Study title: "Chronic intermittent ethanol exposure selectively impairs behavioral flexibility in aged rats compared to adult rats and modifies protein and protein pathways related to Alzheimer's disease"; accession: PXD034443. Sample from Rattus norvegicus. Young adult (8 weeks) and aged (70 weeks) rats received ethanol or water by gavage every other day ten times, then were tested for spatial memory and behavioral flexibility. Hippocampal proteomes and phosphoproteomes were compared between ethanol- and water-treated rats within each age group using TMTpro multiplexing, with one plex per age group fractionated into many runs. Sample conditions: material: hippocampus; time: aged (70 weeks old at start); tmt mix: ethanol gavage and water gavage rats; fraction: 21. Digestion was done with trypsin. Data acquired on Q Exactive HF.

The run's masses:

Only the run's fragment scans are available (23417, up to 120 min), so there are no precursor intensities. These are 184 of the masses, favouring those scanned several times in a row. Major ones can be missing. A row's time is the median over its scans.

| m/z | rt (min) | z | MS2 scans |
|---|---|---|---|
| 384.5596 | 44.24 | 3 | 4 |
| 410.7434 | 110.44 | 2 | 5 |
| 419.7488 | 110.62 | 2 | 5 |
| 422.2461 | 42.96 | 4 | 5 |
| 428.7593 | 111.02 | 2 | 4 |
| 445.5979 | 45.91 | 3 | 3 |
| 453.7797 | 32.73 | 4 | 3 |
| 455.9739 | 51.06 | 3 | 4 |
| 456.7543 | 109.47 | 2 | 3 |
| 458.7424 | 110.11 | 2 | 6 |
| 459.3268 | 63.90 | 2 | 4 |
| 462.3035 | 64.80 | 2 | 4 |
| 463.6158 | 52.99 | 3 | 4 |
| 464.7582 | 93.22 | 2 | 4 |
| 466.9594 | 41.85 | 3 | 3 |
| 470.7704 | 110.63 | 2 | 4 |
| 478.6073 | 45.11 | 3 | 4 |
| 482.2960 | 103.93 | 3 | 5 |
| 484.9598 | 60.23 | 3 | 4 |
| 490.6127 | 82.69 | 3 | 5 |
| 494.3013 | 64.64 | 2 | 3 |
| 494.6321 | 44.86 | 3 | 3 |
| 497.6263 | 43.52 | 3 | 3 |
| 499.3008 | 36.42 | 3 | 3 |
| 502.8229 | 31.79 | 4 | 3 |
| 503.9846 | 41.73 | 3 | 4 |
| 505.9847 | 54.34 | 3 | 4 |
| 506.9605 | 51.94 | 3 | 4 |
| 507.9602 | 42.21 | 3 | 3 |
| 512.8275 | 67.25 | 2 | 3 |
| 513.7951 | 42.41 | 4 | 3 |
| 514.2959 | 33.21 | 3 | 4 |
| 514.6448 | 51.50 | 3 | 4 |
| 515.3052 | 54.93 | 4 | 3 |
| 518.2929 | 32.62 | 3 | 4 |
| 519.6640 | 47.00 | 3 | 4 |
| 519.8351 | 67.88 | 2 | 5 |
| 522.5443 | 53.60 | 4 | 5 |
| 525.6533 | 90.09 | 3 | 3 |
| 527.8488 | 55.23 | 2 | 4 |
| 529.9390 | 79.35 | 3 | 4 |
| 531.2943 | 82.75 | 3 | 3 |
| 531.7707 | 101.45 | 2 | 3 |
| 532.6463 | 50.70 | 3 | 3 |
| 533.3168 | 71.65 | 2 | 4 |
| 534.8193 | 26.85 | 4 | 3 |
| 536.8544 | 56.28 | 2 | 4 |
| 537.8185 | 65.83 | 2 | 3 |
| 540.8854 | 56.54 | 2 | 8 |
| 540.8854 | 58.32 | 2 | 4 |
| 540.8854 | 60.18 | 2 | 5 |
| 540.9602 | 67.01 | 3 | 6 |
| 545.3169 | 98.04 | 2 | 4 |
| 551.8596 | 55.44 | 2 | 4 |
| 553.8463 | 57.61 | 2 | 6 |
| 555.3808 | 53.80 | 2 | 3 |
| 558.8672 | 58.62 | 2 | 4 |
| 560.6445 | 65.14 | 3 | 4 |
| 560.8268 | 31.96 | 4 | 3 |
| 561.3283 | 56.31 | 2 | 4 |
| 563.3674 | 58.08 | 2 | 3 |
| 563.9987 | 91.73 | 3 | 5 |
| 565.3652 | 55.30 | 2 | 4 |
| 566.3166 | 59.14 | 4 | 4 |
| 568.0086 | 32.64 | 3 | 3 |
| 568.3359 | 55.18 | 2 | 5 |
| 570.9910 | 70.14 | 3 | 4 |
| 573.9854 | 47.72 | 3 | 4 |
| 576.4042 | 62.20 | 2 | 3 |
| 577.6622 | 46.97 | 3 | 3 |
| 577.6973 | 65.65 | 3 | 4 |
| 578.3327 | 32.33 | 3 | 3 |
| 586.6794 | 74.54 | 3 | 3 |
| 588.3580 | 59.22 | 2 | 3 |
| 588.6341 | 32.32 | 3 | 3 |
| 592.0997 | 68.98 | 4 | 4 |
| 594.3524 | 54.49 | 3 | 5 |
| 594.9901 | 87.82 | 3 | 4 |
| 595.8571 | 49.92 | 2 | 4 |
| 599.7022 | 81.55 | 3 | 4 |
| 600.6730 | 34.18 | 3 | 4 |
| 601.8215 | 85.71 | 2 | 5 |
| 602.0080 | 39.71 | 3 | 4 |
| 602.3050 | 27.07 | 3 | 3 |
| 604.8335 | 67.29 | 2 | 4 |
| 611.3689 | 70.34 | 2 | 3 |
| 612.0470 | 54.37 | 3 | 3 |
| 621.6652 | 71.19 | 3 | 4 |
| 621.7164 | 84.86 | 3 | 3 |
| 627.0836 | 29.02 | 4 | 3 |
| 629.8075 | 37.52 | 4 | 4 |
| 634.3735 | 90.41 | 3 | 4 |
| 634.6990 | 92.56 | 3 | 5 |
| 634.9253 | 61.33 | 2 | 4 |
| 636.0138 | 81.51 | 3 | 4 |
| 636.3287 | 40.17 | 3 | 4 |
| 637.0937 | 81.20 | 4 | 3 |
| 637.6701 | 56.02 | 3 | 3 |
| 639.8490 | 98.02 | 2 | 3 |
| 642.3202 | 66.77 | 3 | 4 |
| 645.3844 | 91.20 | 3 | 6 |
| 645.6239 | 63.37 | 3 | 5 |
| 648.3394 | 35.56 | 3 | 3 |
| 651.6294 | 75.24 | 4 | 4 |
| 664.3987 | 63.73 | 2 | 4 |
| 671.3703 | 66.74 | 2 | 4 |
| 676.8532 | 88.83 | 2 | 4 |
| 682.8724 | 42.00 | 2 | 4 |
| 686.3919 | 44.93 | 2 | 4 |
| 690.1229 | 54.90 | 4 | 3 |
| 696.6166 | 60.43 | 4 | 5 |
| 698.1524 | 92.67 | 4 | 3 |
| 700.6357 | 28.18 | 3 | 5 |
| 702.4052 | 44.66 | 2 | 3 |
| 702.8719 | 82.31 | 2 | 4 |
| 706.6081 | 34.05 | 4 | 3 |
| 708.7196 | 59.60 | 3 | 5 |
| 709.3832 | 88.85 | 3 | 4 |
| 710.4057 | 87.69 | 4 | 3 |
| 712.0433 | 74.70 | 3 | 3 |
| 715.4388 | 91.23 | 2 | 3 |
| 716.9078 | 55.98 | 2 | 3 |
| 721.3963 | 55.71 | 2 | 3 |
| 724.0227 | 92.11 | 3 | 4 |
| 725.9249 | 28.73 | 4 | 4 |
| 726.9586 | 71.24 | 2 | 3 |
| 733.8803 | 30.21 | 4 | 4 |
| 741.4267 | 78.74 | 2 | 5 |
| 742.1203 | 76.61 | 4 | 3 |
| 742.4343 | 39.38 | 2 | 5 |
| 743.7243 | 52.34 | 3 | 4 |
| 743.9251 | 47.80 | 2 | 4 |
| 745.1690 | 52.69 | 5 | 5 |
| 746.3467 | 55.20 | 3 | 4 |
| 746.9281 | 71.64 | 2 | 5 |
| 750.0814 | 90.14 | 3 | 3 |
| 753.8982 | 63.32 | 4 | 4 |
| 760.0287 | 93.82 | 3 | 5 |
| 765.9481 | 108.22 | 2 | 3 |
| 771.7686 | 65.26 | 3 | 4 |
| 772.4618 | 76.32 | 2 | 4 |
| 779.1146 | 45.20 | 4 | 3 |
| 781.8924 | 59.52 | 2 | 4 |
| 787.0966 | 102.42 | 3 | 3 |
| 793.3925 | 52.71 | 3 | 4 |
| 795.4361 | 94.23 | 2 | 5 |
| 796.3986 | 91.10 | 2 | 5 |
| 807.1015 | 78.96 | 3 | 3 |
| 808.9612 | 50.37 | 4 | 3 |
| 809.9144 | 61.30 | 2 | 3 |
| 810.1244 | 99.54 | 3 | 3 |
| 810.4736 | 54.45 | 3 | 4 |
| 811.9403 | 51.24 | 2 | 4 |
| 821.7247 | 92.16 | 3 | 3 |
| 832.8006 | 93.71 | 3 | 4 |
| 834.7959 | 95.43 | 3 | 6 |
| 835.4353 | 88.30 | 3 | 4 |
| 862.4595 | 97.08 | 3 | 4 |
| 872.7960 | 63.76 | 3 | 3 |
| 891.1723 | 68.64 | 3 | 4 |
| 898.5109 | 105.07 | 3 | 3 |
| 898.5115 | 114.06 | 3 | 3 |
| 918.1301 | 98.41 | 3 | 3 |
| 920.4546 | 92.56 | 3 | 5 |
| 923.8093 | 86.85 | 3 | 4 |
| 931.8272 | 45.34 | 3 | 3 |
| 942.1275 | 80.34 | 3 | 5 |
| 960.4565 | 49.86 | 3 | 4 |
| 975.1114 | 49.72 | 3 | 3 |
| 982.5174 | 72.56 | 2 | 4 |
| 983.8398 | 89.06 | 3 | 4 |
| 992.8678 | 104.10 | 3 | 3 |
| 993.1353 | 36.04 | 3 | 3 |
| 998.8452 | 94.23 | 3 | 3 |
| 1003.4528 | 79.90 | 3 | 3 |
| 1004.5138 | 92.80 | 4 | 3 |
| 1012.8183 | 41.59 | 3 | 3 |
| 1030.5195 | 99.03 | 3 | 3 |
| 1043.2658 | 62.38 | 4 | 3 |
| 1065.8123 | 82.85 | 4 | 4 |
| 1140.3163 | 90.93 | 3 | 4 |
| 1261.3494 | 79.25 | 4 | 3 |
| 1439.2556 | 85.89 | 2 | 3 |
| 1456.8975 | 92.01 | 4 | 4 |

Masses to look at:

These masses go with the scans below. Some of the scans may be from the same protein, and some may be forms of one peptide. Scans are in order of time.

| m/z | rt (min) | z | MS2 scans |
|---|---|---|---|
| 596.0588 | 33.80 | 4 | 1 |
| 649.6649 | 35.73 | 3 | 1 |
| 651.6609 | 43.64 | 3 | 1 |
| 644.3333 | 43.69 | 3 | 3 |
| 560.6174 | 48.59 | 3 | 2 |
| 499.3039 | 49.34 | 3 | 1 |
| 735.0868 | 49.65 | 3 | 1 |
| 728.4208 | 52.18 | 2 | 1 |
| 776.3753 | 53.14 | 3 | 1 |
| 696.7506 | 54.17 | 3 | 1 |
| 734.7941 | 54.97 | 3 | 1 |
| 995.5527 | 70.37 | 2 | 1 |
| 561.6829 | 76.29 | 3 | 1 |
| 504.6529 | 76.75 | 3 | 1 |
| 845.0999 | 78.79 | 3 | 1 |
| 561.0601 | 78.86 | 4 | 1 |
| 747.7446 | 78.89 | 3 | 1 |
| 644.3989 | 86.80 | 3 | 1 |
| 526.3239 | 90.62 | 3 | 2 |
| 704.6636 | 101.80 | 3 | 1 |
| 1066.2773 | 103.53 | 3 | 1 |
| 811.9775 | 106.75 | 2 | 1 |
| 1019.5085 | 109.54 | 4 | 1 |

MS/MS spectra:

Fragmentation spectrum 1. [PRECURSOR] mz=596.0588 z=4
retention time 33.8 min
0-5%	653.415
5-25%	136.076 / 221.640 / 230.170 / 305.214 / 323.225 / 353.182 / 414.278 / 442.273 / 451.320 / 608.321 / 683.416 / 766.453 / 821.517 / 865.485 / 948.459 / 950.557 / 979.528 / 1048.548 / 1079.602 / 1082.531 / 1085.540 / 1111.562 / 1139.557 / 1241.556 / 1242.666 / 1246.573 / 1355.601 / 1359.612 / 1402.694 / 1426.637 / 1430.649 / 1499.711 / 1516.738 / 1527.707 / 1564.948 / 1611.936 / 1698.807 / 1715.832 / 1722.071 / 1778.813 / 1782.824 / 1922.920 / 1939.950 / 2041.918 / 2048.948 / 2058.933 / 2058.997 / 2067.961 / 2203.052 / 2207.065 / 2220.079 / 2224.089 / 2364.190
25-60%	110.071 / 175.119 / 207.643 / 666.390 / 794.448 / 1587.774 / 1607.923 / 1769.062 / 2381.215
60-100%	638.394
Shortlist:
1. [+304.2071]-HE[-18.0106]LQANC[+57.0215]YEEVK[+304.2071]DR: 90%
Protein: Cofilin-1 (Cfl1, P45592)
Peak labels:
110.071 → immonium H
136.076 → immonium Y
175.119 → y1
221.640 → b1^2
305.214 → cleaved tag
353.182 → int E[-18.0106]LQ
414.278 → a1
442.273 → b1
638.394 → a3
666.390 → b3
766.453 → a4
794.448 → b4
821.517 → y4
865.485 → b5
950.557 → y5
979.528 → b6
1079.602 → y6
1111.562 → a7
1139.557 → b7
1242.666 → y7
1402.694 → y8
1499.711 → y9-NH3
1516.738 → y9
1587.774 → y10
1698.807 → y11-NH3
1715.832 → y11
1922.920 → y13-NH3
1939.950 → y13
2381.215 → precursor

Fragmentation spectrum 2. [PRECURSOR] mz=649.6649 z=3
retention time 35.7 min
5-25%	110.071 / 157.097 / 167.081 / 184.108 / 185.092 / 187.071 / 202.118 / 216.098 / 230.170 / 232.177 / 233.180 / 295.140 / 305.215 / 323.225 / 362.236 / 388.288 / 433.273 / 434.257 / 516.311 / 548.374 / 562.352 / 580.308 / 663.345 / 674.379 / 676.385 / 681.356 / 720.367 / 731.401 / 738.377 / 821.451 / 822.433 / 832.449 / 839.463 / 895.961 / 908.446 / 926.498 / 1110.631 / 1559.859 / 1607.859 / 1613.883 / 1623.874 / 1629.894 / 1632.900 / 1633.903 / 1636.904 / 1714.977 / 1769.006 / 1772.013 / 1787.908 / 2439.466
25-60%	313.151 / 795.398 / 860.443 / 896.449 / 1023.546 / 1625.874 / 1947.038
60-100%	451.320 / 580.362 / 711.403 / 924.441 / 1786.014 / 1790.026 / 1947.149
Shortlist:
1. [+304.2071]-GAM[+15.9949]TGGEPSQMEK[+304.2071]: 99%
Protein: MAP7 domain-containing protein 2 (Map7d2, D4A4L4)
Peak labels:
157.097 → int PS-CO
167.081 → int PS-H2O
185.092 → int PS
187.071 → int GE
216.098 → int SQ
295.140 → int PSQ-H2O
305.215 → cleaved tag
313.151 → int PSQ
362.236 → b1
433.273 → b2
451.320 → y1
516.311 → b3-CH4SO
562.352 → y2-H2O
580.308 → b3
580.362 → y2
663.345 → b4-H2O
674.379 → b5-CH4SO
681.356 → b4
711.403 → y3
720.367 → b5-H2O
731.401 → b6-CH4SO
738.377 → b5
795.398 → b6
821.451 → y4-H2O
822.433 → y4-NH3
839.463 → y4
860.443 → b7-CH4SO
896.449 → a7
924.441 → b7
926.498 → y5
1023.546 → y6

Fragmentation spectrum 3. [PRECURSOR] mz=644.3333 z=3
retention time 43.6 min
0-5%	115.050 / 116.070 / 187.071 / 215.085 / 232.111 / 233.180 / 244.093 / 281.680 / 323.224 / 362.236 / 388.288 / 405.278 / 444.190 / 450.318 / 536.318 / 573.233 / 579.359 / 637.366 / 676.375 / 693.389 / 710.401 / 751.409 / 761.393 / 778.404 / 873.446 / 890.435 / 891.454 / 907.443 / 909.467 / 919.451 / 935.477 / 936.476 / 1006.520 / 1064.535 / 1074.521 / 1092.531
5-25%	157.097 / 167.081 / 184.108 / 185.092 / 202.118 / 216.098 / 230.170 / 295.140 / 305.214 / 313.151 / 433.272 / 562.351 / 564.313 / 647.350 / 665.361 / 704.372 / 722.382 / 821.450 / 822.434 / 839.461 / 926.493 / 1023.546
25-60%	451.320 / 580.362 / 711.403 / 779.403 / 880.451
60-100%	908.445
Against scan 2, this peptide measures about 15.99 Da lighter. Recurring here: that scan's b1, b2, y1, y2, y3, y4, y5 and y6. Shifted by that mass: that scan's b3 to 564.313, b4 to 665.361, b5 to 722.382, b6 to 779.403, b7 to 908.445.
Shortlist:
1. [+304.2071]-GAMTGGEPSQMEK[+304.2071]: 99%
Protein: MAP7 domain-containing protein 2 (Map7d2, D4A4L4)
Peak labels:
115.050 → int GG
157.097 → int PS-CO
167.081 → int PS-H2O
185.092 → int PS
187.071 → int GE
216.098 → int SQ
244.093 → int GGE
281.680 → y2-H2O^2
295.140 → int PSQ-H2O
305.214 → cleaved tag
313.151 → int PSQ
362.236 → b1
405.278 → a2
433.272 → b2
444.190 → int PSQM
451.320 → y1
536.318 → a3
562.351 → y2-H2O
564.313 → b3
573.233 → int PSQME
580.362 → y2
637.366 → a4
647.350 → b4-H2O
665.361 → b4
693.389 → y3-H2O
704.372 → b5-H2O
711.403 → y3
722.382 → b5
751.409 → a6
761.393 → b6-H2O
779.403 → b6
821.450 → y4-H2O
822.434 → y4-NH3
839.461 → y4
880.451 → a7
890.435 → b7-H2O
908.445 → b7
909.467 → y5-NH3
926.493 → y5
1006.520 → y6-NH3
1023.546 → y6
1064.535 → a9
1074.521 → b9-H2O
1092.531 → b9

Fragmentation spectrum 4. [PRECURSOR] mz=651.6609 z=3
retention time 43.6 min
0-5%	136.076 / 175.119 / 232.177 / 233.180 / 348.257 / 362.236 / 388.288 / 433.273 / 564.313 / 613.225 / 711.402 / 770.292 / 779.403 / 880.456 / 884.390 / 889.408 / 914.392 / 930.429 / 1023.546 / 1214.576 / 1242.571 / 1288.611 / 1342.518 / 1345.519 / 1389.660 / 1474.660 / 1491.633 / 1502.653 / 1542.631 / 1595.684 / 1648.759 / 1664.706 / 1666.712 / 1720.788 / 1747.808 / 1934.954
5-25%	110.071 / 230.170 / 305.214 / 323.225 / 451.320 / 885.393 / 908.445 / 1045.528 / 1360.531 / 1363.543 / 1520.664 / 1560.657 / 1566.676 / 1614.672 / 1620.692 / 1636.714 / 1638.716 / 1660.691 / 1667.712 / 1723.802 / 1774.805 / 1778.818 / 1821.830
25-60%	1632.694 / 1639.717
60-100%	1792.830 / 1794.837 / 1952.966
Shortlist:
1. [+304.2071]-GAMTGGEPSQMEK[+304.2071] and a sodium ion in place of a proton (+21.982 Da), position not fixed by the fragments: 40%
Protein: MAP7 domain-containing protein 2 (Map7d2, D4A4L4), if the peptide is right
Peak labels:
305.214 → cleaved tag
362.236 → b1
433.273 → b2
451.320 → y1
564.313 → b3
711.402 → y3
779.403 → b6
930.429 → b7
1023.546 → y6
1214.576 → a10
1242.571 → b10
1288.611 → y9
1389.660 → y10
1474.660 → a12
1502.653 → b12
1952.966 → precursor

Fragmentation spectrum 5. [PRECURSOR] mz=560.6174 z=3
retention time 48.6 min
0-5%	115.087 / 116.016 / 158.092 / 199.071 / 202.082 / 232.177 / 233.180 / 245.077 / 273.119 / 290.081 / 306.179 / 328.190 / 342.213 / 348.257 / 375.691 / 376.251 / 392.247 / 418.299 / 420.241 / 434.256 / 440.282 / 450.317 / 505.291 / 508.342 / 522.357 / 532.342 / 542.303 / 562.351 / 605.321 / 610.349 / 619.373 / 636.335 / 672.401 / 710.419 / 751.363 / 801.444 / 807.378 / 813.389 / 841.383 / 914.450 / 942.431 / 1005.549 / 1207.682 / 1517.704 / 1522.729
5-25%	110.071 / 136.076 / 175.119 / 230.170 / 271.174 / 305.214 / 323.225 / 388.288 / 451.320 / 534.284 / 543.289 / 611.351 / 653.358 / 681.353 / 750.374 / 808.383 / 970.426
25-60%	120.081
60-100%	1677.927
Shortlist:
1. [+304.2071]-N[+0.9840]GGFC[+57.0215]EVC[+57.0215]K[+304.2071]: 99%
Protein: Prosaposin (Psap, P10960)
Peak labels:
120.081 → immonium F
305.214 → cleaved tag
306.179 → y2^2
392.247 → a1
420.241 → b1
451.320 → y1
534.284 → b3
611.351 → y2
653.358 → a4
681.353 → b4
710.419 → y3
813.389 → a5
841.383 → b5
942.431 → a6
970.426 → b6

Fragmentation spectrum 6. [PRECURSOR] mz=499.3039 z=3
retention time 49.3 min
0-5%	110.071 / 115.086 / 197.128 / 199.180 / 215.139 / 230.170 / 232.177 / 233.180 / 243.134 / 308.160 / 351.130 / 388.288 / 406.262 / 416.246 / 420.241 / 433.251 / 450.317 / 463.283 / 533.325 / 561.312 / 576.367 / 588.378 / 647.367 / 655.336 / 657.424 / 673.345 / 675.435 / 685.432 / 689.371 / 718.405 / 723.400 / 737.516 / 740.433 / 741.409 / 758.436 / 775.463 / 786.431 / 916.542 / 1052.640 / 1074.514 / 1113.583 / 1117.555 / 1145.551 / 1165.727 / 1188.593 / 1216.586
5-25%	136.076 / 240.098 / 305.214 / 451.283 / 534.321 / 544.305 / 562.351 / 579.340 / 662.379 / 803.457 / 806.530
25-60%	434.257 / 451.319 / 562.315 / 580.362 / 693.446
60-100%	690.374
Shortlist:
1. [+304.2071]-EQQILEK[+304.2071]: 99%
Protein: MAP7 domain-containing protein 2 (Map7d2, D4A4L4) (or a close relative)
Peak labels:
215.139 → int LE-CO
243.134 → int LE
305.214 → cleaved tag
406.262 → a1
434.257 → b1
451.319 → y1
534.321 → a2
544.305 → b2-H2O
562.315 → b2
562.351 → y2-H2O
580.362 → y2
662.379 → a3
673.345 → b3-NH3
675.435 → y3-H2O
690.374 → b3
693.446 → y3
775.463 → a4
786.431 → b4-NH3
803.457 → b4
806.530 → y4
916.542 → b5

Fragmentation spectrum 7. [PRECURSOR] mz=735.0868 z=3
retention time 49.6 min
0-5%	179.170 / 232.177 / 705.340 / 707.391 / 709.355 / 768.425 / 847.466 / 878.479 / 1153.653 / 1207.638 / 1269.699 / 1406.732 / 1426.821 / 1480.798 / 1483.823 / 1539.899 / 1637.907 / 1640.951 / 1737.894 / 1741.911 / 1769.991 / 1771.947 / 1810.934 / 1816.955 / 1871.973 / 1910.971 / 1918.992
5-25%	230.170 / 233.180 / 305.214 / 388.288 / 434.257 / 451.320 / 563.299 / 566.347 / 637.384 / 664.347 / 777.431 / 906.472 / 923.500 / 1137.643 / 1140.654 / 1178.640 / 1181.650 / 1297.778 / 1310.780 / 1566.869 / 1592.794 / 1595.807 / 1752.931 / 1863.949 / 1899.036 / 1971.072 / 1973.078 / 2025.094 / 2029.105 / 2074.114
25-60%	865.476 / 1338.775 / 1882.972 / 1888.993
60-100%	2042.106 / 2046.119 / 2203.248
Shortlist:
1. [+304.2071]-EETLEK[+304.2071]PMADK[+304.2071]: 99%
Protein: MAP7 domain-containing protein 2 (Map7d2, D4A4L4)
Peak labels:
305.214 → cleaved tag
434.257 → b1
451.320 → y1
563.299 → b2
566.347 → y2
637.384 → y3
664.347 → b3
768.425 → y4
777.431 → b4
847.466 → y5-H2O
865.476 → y5
878.479 → a5
906.472 → b5
1297.778 → y6
1310.780 → a6
1338.775 → b6
1426.821 → y7
1539.899 → y8
1566.869 → b8
1637.907 → b9
1640.951 → y9
1752.931 → b10
1769.991 → y10
2203.248 → precursor

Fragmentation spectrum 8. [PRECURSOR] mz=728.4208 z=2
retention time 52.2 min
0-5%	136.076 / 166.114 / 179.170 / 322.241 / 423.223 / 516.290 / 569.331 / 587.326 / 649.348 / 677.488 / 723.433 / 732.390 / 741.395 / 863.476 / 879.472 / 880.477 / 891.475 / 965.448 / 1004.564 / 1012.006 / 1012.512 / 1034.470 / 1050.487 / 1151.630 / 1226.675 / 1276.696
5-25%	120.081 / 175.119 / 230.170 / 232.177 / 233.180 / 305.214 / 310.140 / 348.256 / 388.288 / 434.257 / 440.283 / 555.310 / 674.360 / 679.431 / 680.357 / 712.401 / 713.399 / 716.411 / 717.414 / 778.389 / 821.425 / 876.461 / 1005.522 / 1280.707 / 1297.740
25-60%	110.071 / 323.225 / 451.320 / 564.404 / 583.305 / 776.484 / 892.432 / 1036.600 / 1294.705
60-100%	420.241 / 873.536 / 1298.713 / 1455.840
Shortlist:
1. [+304.2071]-DYPPDIK[+304.2071]: 99%
Protein: Modulator of VRAC current 1 (Mlc1, D4ABB2)
Peak labels:
136.076 → immonium Y
305.214 → cleaved tag
310.140 → int PPD
420.241 → b1
423.223 → int PPDI
451.320 → y1
555.310 → a2
564.404 → y2
583.305 → b2
679.431 → y3
680.357 → b3
776.484 → y4
873.536 → y5
892.432 → b5
1005.522 → b6
1036.600 → y6
1455.840 → precursor
Probable second peptide in the scan: [+304.2071]-ETNELLK[+304.2071] (2+), giving b3 649.348, y3 677.488, b4 778.389, b5 891.475, b6 1004.564

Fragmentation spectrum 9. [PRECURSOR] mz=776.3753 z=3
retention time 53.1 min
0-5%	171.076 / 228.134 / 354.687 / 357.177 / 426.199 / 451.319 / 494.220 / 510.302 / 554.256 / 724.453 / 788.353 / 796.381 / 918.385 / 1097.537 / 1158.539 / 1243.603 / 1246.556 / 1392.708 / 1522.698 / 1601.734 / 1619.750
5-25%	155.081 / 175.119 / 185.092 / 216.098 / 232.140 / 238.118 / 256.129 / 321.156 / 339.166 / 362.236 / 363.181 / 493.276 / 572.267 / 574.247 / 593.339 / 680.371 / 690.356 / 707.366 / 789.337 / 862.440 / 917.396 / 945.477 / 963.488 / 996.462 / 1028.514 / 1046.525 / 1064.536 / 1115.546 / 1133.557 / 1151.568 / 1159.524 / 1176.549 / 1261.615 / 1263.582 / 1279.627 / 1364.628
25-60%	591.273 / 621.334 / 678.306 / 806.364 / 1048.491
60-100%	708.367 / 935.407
Shortlist:
1. [+304.2071]-GMQSPGTTSQIEQSPMMGR: 99%
Protein: Synaptopodin (Synpo, Q9Z327)
Peak labels:
155.081 → int PG
175.119 → y1
185.092 → int SP
216.098 → int QS
232.140 → y2
238.118 → int PGT-H2O
256.129 → int PGT
357.177 → int PGTT
362.236 → b1
363.181 → y3
493.276 → b2
494.220 → y4
572.267 → int PGTTSQ
574.247 → y5-NH3
591.273 → y5
593.339 → a3
621.334 → b3
678.306 → y6
680.371 → a4
690.356 → b4-H2O
708.367 → b4
788.353 → y7-H2O
789.337 → y7-NH3
806.364 → y7
862.440 → b6
917.396 → y8-H2O
918.385 → y8-NH3
935.407 → y8
945.477 → b7-H2O
963.488 → b7
1046.525 → b8-H2O
1048.491 → y9
1064.536 → b8
1133.557 → b9-H2O
1151.568 → b9
1158.539 → y10-H2O
1159.524 → y10-NH3
1176.549 → y10
1246.556 → y11-NH3
1261.615 → b10-H2O
1263.582 → y11
1279.627 → b10
1364.628 → y12
1392.708 → b11
1522.698 → y14
1601.734 → y15-H2O
1619.750 → y15

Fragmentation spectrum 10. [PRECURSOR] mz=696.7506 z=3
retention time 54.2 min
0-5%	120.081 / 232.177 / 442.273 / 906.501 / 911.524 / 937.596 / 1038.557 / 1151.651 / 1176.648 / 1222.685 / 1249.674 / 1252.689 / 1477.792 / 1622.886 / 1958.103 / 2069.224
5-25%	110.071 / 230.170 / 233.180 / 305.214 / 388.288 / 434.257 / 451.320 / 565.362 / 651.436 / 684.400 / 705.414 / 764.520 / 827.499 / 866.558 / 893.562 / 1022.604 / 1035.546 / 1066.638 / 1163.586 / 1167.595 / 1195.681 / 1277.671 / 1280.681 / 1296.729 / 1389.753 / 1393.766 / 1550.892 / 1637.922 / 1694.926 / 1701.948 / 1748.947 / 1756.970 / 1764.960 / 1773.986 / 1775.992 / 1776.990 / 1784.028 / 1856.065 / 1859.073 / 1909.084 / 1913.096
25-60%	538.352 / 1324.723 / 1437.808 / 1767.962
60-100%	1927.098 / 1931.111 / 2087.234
Shortlist:
1. [+304.2071]-EK[+304.2071]AEEELLSK[+304.2071]: 99%
Protein: MAP7 domain-containing protein 2 (Map7d2, D4A4L4)
Peak labels:
305.214 → cleaved tag
434.257 → b1
451.320 → y1
538.352 → y2
651.436 → y3
764.520 → y4
866.558 → b2
893.562 → y5
937.596 → b3
1022.604 → y6
1066.638 → b4
1151.651 → y7
1195.681 → b5
1222.685 → y8
1296.729 → a6
1324.723 → b6
1437.808 → b7
1550.892 → b8
1637.922 → b9

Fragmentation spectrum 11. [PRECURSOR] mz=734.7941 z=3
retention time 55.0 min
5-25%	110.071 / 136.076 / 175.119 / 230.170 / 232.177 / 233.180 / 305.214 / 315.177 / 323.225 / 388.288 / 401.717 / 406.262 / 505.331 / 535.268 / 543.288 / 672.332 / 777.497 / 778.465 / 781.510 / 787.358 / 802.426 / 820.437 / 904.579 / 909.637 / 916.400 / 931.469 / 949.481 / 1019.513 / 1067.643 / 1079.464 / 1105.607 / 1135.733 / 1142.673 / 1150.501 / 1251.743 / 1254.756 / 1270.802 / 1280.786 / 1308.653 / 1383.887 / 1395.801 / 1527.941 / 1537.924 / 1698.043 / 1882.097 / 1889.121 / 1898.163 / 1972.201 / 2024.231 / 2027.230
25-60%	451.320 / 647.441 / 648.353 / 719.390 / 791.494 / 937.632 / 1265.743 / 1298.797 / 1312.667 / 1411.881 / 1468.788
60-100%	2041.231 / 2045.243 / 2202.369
Shortlist:
1. [+304.2071]-TVK[+304.2071]PTYIGSPVK[+304.2071]: 99%
Protein: MAP7 domain-containing protein 2 (Map7d2, D4A4L4)
Peak labels:
136.076 → immonium Y
305.214 → cleaved tag
406.262 → b1
451.320 → y1
505.331 → b2
647.441 → y3
778.465 → b9^2
791.494 → y5
904.579 → y6
909.637 → a3
937.632 → b3
1067.643 → y7
1135.733 → b5
1265.743 → y9
1270.802 → a6
1280.786 → b6-H2O
1298.797 → b6
1383.887 → a7
1411.881 → b7
1537.924 → b9-H2O
1698.043 → y10
2202.369 → precursor

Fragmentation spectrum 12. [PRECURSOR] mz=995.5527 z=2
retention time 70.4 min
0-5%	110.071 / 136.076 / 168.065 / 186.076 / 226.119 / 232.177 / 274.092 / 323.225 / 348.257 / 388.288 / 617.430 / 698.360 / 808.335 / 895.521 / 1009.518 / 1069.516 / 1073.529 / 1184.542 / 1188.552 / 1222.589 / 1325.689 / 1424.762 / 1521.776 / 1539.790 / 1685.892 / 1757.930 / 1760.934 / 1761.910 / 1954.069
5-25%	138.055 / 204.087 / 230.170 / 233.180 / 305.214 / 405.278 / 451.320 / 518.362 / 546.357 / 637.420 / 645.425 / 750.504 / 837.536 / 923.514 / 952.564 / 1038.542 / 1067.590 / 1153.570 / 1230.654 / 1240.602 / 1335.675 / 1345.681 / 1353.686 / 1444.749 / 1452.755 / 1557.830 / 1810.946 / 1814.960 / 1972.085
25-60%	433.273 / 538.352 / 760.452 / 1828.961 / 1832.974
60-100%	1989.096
Shortlist:
1. [+304.2071]-QIVDYDDSLVSK[+304.2071]: 99%
Protein: Glutamate receptor 2 (Gria2, P19491)
Peak labels:
136.076 → immonium Y
305.214 → cleaved tag
405.278 → a1
433.273 → b1
451.320 → y1
518.362 → a2
538.352 → y2
546.357 → b2
617.430 → a3
637.420 → y3
645.425 → b3
750.504 → y4
760.452 → b4
837.536 → y5
895.521 → a5
923.514 → b5
952.564 → y6
1038.542 → b6
1067.590 → y7
1153.570 → b7
1222.589 → b8-H2O
1230.654 → y8
1240.602 → b8
1325.689 → a9
1335.675 → b9-H2O
1345.681 → y9
1353.686 → b9
1424.762 → a10
1444.749 → y10
1452.755 → b10
1521.776 → b11-H2O
1539.790 → b11
1557.830 → y11

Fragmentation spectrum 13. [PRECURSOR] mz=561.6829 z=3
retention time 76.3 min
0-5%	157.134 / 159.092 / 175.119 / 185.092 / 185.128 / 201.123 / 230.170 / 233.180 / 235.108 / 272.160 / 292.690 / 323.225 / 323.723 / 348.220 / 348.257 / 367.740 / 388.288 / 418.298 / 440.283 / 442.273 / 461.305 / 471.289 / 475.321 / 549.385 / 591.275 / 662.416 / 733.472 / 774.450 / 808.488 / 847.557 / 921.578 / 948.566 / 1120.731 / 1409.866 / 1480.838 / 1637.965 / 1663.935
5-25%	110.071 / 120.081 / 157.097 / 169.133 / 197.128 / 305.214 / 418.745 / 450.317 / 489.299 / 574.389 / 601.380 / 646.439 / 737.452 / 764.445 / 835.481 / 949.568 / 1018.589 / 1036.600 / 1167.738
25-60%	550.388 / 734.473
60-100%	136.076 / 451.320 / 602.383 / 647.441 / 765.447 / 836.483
Shortlist:
1. [+304.2071]-PSLYALSPVK[+304.2071]: 99%
Protein: Synaptopodin (Synpo, Q9Z327)
Peak labels:
136.076 → immonium Y
157.097 → int SP-CO
157.134 → int AL-CO
169.133 → int PV-CO
185.092 → int SP
185.128 → int AL
197.128 → int PV
201.123 → int SL
235.108 → int YA
272.160 → int ALS
305.214 → cleaved tag
367.740 → y4^2
451.320 → y1
461.305 → a2
471.289 → b2-H2O
489.299 → b2
550.388 → y2
574.389 → a3
602.383 → b3
647.441 → y3
734.473 → y4
737.452 → a4
765.447 → b4
808.488 → a5
836.483 → b5
847.557 → y5
921.578 → a6
949.568 → b6
1018.589 → b7-H2O
1036.600 → b7

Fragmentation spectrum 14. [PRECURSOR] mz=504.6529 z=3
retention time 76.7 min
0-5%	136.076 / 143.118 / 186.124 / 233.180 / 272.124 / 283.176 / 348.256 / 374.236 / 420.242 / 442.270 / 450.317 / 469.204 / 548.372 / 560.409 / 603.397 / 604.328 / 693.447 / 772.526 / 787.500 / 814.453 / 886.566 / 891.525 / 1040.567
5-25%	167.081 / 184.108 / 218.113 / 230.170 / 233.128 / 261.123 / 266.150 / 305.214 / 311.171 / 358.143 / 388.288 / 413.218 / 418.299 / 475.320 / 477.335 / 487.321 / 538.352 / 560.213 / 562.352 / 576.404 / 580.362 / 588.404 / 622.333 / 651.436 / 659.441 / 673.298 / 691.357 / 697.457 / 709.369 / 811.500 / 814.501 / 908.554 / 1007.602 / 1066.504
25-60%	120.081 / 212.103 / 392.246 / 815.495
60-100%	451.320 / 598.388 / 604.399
Shortlist:
1. [+304.2071]-SIVPNVFK[+304.2071]: 99%
Protein: ubiquitinyl hydrolase 1 (Usp11, A0A8L2QN44)
Peak labels:
120.081 → immonium F
184.108 → int PN-CO
212.103 → int PN
305.214 → cleaved tag
311.171 → int VPN
392.246 → b1
451.320 → y1
477.335 → a2
487.321 → b2-H2O
576.404 → a3
598.388 → y2
604.399 → b3
697.457 → y3
787.500 → a5
811.500 → y4
815.495 → b5
891.525 → y5-NH3
908.554 → y5

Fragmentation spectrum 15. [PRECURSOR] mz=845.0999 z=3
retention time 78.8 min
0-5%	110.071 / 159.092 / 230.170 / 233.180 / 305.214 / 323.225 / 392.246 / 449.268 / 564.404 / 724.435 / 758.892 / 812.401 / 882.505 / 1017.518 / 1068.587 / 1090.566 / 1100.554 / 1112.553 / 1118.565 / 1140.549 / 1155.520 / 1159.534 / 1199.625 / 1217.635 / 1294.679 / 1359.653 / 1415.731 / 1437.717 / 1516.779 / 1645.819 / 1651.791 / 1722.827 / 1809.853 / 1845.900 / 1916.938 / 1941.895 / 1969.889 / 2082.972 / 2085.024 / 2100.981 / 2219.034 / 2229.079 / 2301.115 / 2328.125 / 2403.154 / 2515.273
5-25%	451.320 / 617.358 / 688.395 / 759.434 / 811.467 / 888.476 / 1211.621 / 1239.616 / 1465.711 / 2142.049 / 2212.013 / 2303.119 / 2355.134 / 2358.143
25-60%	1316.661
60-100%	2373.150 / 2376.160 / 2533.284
Shortlist:
1. [+304.2071]-SGPAAAEETVPEWASC[+57.0215]LK[+304.2071] with a sodium ion in place of a proton (+21.982 Da) (unlocalised): 90%
Protein: Synaptopodin (Synpo, Q9Z327)
Peak labels:
159.092 → immonium W
305.214 → cleaved tag
392.246 → b1
449.268 → b2
451.320 → y1
564.404 → y2
617.358 → b4
688.395 → b5
724.435 → y3
758.892 → y10^2
759.434 → b6
811.467 → y4
882.505 → y5
888.476 → b7
1017.518 → b8
1068.587 → y6
1090.566 → a9
1100.554 → b9-H2O
1118.565 → b9
1199.625 → b10-H2O
1217.635 → b10
1316.661 → y8
1415.731 → y9
1437.717 → a12
1465.711 → b12
1516.779 → y10
1645.819 → y11
1651.791 → b13
1722.827 → b14
1809.853 → b15
1845.900 → y13
1916.938 → y14
1941.895 → a16
1969.889 → b16
2082.972 → b17
2085.024 → y16
2142.049 → y17
2533.284 → precursor

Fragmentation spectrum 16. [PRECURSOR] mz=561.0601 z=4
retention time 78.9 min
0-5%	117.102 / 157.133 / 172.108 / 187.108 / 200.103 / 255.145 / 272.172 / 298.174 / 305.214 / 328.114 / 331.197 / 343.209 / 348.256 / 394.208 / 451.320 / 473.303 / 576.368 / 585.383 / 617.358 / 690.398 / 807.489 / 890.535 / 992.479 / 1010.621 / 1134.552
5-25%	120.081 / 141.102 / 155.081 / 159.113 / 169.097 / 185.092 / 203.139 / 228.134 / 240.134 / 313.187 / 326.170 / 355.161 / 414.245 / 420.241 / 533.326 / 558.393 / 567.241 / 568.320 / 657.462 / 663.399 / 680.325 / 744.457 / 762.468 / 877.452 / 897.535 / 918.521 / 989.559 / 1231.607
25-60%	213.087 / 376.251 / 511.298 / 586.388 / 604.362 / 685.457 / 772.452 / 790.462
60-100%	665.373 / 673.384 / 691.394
Shortlist:
1. [+304.2071]-APLVPDIPAADPDPGPAAPR: 99%
Protein: N-terminal EF-hand calcium-binding protein 2 (Necab2, F1LQY6)
Peak labels:
172.108 → y3^2
240.134 → int PAA
255.145 → y2-NH3
272.172 → y2
305.214 → cleaved tag
326.170 → int PDI
328.114 → int DPD
343.209 → y3
348.256 → a1
355.161 → int PAAD
376.251 → b1
394.208 → int PGPAA
414.245 → y4
473.303 → b2
511.298 → y5
558.393 → a3
567.241 → int PAADPD
568.320 → y6
586.388 → b3
657.462 → a4
665.373 → y7
685.457 → b4
877.452 → y9
897.535 → b6
992.479 → y10
1010.621 → b7
1134.552 → y12
1231.607 → y13

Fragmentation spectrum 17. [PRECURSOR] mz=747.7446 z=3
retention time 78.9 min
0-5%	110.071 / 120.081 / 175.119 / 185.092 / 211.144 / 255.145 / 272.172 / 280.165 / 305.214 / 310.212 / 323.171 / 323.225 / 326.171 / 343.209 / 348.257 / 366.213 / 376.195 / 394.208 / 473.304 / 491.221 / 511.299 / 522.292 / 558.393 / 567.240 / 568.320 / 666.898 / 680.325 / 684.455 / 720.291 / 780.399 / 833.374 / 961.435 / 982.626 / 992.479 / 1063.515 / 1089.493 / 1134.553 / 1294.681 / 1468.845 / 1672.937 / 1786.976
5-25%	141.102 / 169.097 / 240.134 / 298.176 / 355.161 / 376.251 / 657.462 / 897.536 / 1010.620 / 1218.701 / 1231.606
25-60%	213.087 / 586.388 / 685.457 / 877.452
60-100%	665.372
The same neutral mass as scan 16, in a different charge state and at about the same time. Recurring here: that scan's y3, y5, y6, y7, y9, y10, y12 and y13.
Shortlist:
1. [+304.2071]-APLVPDIPAADPDPGPAAPR: 99%
Protein: N-terminal EF-hand calcium-binding protein 2 (Necab2, F1LQY6)
Peak labels:
141.102 → int PA-CO
169.097 → int PA
175.119 → y1
185.092 → int PD-CO
211.144 → int PL
213.087 → int PD
240.134 → int PAA
255.145 → y2-NH3
272.172 → y2
305.214 → cleaved tag
310.212 → int PLV
323.171 → int PGPA
326.171 → int PDI
343.209 → y3
348.257 → a1
355.161 → int PAAD
376.251 → b1
394.208 → int PGPAA
473.304 → b2
511.299 → y5
522.292 → int PLVPD
558.393 → a3
567.240 → int PAADPD
568.320 → y6
586.388 → b3
657.462 → a4
665.372 → y7
685.457 → b4
780.399 → y8
877.452 → y9
897.536 → b6
982.626 → a7
992.479 → y10
1010.620 → b7
1063.515 → y11
1134.553 → y12
1231.606 → y13

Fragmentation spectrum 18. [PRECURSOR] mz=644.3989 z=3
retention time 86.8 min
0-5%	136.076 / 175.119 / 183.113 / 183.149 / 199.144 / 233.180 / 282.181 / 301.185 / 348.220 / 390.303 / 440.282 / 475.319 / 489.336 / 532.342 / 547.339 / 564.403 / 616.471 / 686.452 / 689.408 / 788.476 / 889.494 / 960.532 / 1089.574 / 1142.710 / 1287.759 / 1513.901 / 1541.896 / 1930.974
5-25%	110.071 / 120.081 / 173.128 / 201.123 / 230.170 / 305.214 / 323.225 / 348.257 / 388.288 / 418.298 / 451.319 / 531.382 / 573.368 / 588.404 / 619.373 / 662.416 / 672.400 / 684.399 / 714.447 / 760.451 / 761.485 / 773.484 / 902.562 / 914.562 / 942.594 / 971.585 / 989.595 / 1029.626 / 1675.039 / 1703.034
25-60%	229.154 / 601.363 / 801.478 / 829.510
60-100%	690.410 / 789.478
Shortlist:
1. [+304.2071]-LGGSAVISLE[-18.0106]GK[+304.2071]PL: 85%
Protein: Cofilin-1 (Cfl1, P45592)
Peak labels:
173.128 → int IS-CO
183.113 → int IS-H2O
201.123 → int IS
229.154 → y2
305.214 → cleaved tag
390.303 → a1
418.298 → b1
475.319 → b2
532.342 → b3
601.363 → b4-H2O
619.373 → b4
662.416 → a5
672.400 → b5-H2O
690.410 → b5
714.447 → int LE[-18.0106]GK[+304.2071]
761.485 → a6
789.478 → b6
829.510 → y5
902.562 → b7
942.594 → y6
971.585 → b8-H2O
989.595 → b8
1029.626 → y7
1142.710 → y8
1513.901 → y13
1675.039 → a12
1703.034 → b12

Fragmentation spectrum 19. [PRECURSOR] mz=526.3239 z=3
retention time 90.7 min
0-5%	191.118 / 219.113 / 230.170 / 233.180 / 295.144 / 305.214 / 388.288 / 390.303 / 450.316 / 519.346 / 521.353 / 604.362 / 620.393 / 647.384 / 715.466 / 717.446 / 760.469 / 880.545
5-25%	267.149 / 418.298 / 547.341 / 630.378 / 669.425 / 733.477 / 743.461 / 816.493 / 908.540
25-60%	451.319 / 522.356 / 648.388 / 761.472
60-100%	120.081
Shortlist:
1. [+304.2071]-LETIFFAK[+304.2071]: 99%
Protein: Ubiquitin carboxyl-terminal hydrolase (Uchl5, A6ICP4)
Peak labels:
120.081 → immonium F
191.118 → int FA-CO
219.113 → int FA
267.149 → int FF-CO
295.144 → int FF
305.214 → cleaved tag
390.303 → a1
418.298 → b1
451.319 → y1
519.346 → a2
522.356 → y2
547.341 → b2
620.393 → a3
630.378 → b3-H2O
648.388 → b3
669.425 → y3
733.477 → a4
743.461 → b4-H2O
761.472 → b4
816.493 → y4
880.545 → a5
908.540 → b5

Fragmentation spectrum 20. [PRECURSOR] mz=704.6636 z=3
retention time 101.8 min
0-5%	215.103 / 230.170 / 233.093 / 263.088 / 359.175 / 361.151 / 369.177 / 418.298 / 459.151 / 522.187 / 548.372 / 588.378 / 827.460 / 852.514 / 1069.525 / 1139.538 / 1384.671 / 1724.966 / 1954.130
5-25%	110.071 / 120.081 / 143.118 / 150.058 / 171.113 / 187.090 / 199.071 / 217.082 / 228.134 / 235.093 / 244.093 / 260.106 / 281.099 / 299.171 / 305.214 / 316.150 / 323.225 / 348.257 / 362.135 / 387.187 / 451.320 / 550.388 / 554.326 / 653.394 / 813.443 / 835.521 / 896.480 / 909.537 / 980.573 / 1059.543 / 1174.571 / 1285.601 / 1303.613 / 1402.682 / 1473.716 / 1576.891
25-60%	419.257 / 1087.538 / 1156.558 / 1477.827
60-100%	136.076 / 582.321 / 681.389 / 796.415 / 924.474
Shortlist:
1. [+304.2071]-NYVDQYSEVAVQMMM: 99%
Protein: Prosaposin (Psap, P10960)
Peak labels:
136.076 → immonium Y
143.118 → int VA-CO
150.058 → y1
171.113 → int VA
199.071 → int SE-H2O
215.103 → int VD
217.082 → int SE
228.134 → int VQ
244.093 → int DQ
260.106 → int QM
263.088 → y2-H2O
281.099 → y2
299.171 → int AVQ
305.214 → cleaved tag
316.150 → int SEV
359.175 → int VQM
387.187 → int SEVA
419.257 → b1
522.187 → y4-H2O
554.326 → a2
582.321 → b2
653.394 → a3
681.389 → b3
796.415 → b4
896.480 → a5
924.474 → b5
1059.543 → a6
1069.525 → b6-H2O
1087.538 → b6
1156.558 → b7-H2O
1174.571 → b7
1285.601 → b8-H2O
1303.613 → b8
1384.671 → b9-H2O
1402.682 → b9
1473.716 → b10

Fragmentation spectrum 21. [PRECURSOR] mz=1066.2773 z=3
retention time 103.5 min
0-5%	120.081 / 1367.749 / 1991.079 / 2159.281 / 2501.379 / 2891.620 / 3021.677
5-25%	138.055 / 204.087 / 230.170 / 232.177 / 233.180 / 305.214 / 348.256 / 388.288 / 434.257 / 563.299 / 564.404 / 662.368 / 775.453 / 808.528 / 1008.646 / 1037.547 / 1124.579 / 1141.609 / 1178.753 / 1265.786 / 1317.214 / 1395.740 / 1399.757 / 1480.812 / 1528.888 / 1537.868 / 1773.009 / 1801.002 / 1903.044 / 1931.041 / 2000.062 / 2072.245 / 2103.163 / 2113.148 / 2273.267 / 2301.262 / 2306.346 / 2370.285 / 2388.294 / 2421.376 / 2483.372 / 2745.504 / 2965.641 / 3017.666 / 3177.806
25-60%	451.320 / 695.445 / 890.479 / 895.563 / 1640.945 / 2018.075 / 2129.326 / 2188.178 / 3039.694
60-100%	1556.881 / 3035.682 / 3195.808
Shortlist:
1. [+304.2071]-EEVIDFSK[+304.2071]PFMSLGISIMIK[+304.2071]: 99%
Protein: Glutamate receptor 2 (Gria2, P19491) (or a close relative)
Peak labels:
120.081 → immonium F
305.214 → cleaved tag
434.257 → b1
451.320 → y1
563.299 → b2
564.404 → y2
662.368 → b3
695.445 → y3
775.453 → b4
808.528 → y4
890.479 → b5
895.563 → y5
1008.646 → y6
1037.547 → b6
1124.579 → b7
1178.753 → y8
1265.786 → y9
1317.214 → b18^2
1528.888 → a8
1556.881 → b8
1640.945 → y12
1773.009 → a10
1801.002 → b10

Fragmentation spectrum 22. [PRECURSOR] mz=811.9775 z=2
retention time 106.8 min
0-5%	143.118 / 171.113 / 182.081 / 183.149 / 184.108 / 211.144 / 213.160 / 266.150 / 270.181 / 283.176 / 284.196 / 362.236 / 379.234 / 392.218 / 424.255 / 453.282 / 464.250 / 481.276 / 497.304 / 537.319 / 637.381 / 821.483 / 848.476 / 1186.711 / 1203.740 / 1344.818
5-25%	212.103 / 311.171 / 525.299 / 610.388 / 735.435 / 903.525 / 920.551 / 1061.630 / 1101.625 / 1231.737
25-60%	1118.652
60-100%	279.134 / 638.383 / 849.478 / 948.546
Shortlist:
1. [+304.2071]-GYLPNVLGIIPY: 99%
Protein: Mitochondrial adenyl nucleotide antiporter SLC25A23 (Slc25a23, M0R4V4)
Peak labels:
143.118 → int LG-CO
171.113 → int LG
182.081 → y1
183.149 → int LP-CO
184.108 → int PN-CO
211.144 → int LP
212.103 → int PN
213.160 → int VL
270.181 → int VLG
279.134 → y2
284.196 → int LGI
311.171 → int PNV
362.236 → b1
392.218 → y3
424.255 → int LPNV
481.276 → int PNVLG
497.304 → a2
525.299 → b2
610.388 → a3
638.383 → b3
735.435 → b4
821.483 → a5
849.478 → b5
920.551 → a6
948.546 → b6
1061.630 → b7
1101.625 → b8-NH3
1118.652 → b8
1203.740 → a9
1231.737 → b9
1344.818 → b10

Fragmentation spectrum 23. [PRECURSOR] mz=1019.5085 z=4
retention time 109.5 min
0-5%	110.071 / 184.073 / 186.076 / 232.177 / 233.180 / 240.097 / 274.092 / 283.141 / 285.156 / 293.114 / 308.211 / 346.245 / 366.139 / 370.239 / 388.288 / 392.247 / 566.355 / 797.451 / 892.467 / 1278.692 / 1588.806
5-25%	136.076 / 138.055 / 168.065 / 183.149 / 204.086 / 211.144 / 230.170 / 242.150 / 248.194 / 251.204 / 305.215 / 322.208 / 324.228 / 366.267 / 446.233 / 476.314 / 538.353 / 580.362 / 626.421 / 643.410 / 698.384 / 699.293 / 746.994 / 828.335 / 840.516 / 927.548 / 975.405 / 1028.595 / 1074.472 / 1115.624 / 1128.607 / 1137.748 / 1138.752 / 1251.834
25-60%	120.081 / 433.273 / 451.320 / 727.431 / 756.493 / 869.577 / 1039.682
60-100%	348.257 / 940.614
Shortlist:
1. [+304.2071]-QC[+47.9847]DEFVAEYEPLLLEILVEVM[+15.9949]DPSFVC[+57.0215]SK[+304.2071]: 35%
Protein: Prosaposin (Psap, P10960), if the peptide is right
Peak labels:
120.081 → immonium F
136.076 → immonium Y
305.215 → cleaved tag
324.228 → int PLL
433.273 → b1
451.320 → y1
538.353 → y2
566.355 → int PLLLE
698.384 → y3
699.293 → b3
797.451 → y4
828.335 → b4
975.405 → b5
1074.472 → b6
1128.607 → y7

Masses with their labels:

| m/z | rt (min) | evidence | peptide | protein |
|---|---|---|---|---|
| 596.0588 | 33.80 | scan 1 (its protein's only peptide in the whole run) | [+304.2071]-HE[-18.0106]LQANC[+57.0215]YEEVK[+304.2071]DR | Cfl1 (rests on one peptide) |
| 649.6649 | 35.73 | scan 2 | [+304.2071]-GAM[+15.9949]TGGEPSQMEK[+304.2071] | Map7d2 |
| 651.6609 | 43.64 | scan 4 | [+304.2071]-GAMTGGEPSQMEK[+304.2071] plus a sodium ion in place of a proton (+21.982 Da), site not determined (only a guess) | Map7d2, if the peptide is right |
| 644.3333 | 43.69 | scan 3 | [+304.2071]-GAMTGGEPSQMEK[+304.2071] | Map7d2 |
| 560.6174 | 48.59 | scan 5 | [+304.2071]-N[+0.9840]GGFC[+57.0215]EVC[+57.0215]K[+304.2071] | Psap |
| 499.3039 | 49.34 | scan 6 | [+304.2071]-EQQILEK[+304.2071] | Map7d2 (or a close relative) |
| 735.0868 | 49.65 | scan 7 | [+304.2071]-EETLEK[+304.2071]PMADK[+304.2071] | Map7d2 |
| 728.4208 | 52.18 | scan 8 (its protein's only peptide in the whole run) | [+304.2071]-DYPPDIK[+304.2071] | Mlc1 (rests on one peptide) |
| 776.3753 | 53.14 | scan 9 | [+304.2071]-GMQSPGTTSQIEQSPMMGR | Synpo |
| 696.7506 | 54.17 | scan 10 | [+304.2071]-EK[+304.2071]AEEELLSK[+304.2071] | Map7d2 |
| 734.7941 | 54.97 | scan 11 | [+304.2071]-TVK[+304.2071]PTYIGSPVK[+304.2071] | Map7d2 |
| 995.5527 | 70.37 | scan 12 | [+304.2071]-QIVDYDDSLVSK[+304.2071] | Gria2 |
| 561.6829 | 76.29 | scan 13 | [+304.2071]-PSLYALSPVK[+304.2071] | Synpo |
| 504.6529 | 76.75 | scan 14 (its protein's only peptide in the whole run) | [+304.2071]-SIVPNVFK[+304.2071] | Usp11 (rests on one peptide) |
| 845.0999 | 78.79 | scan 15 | [+304.2071]-SGPAAAEETVPEWASC[+57.0215]LK[+304.2071] with a sodium ion in place of a proton (+21.982 Da); the site is not settled | Synpo |
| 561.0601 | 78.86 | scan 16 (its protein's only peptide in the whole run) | [+304.2071]-APLVPDIPAADPDPGPAAPR | Necab2 (rests on one peptide) |
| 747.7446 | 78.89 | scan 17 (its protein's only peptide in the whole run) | [+304.2071]-APLVPDIPAADPDPGPAAPR | Necab2 (rests on one peptide) |
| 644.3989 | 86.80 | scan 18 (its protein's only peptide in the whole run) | [+304.2071]-LGGSAVISLE[-18.0106]GK[+304.2071]PL | Cfl1 (rests on one peptide) |
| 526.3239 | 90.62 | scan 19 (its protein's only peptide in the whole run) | [+304.2071]-LETIFFAK[+304.2071] | Uchl5 (rests on one peptide) |
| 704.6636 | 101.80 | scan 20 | [+304.2071]-NYVDQYSEVAVQMMM | Psap |
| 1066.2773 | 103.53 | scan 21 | [+304.2071]-EEVIDFSK[+304.2071]PFMSLGISIMIK[+304.2071] | Gria2 (or a close relative) |
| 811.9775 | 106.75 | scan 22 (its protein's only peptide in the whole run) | [+304.2071]-GYLPNVLGIIPY | Slc25a23 (rests on one peptide) |
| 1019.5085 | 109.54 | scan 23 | [+304.2071]-QC[+47.9847]DEFVAEYEPLLLEILVEVM[+15.9949]DPSFVC[+57.0215]SK[+304.2071] (only a guess) | Psap, if the peptide is right |

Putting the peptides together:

- Scans 1 and 18: 2 peptides of Cofilin-1 (Cfl1, P45592). These scans cover residues 133-146 and 153-166 of its 166 residues.
- Scans 2, 3, 6, 7, 10 and 11: 5 peptides of MAP7 domain-containing protein 2 (Map7d2, D4A4L4). These scans cover residues 77-83, 270-282, 333-344, 383-393 and 504-513 of its 763 residues. 1 of the peptides could also come from a close relative. Scan 4 may belong here too.
- Scans 5 and 20: 2 peptides of Prosaposin (Psap, P10960). These scans cover residues 242-256 and 435-443 of its 554 residues. Scan 23 may belong here too.
- Scans 9, 13 and 15: 3 peptides of Synaptopodin (Synpo, Q9Z327). These scans cover residues 477-495, 673-690 and 801-810 of its 931 residues.
- Scans 12 and 21: 2 peptides of Glutamate receptor 2 (Gria2, P19491). These scans cover residues 261-272 and 507-526 of its 883 residues. 1 of the peptides could also come from a close relative.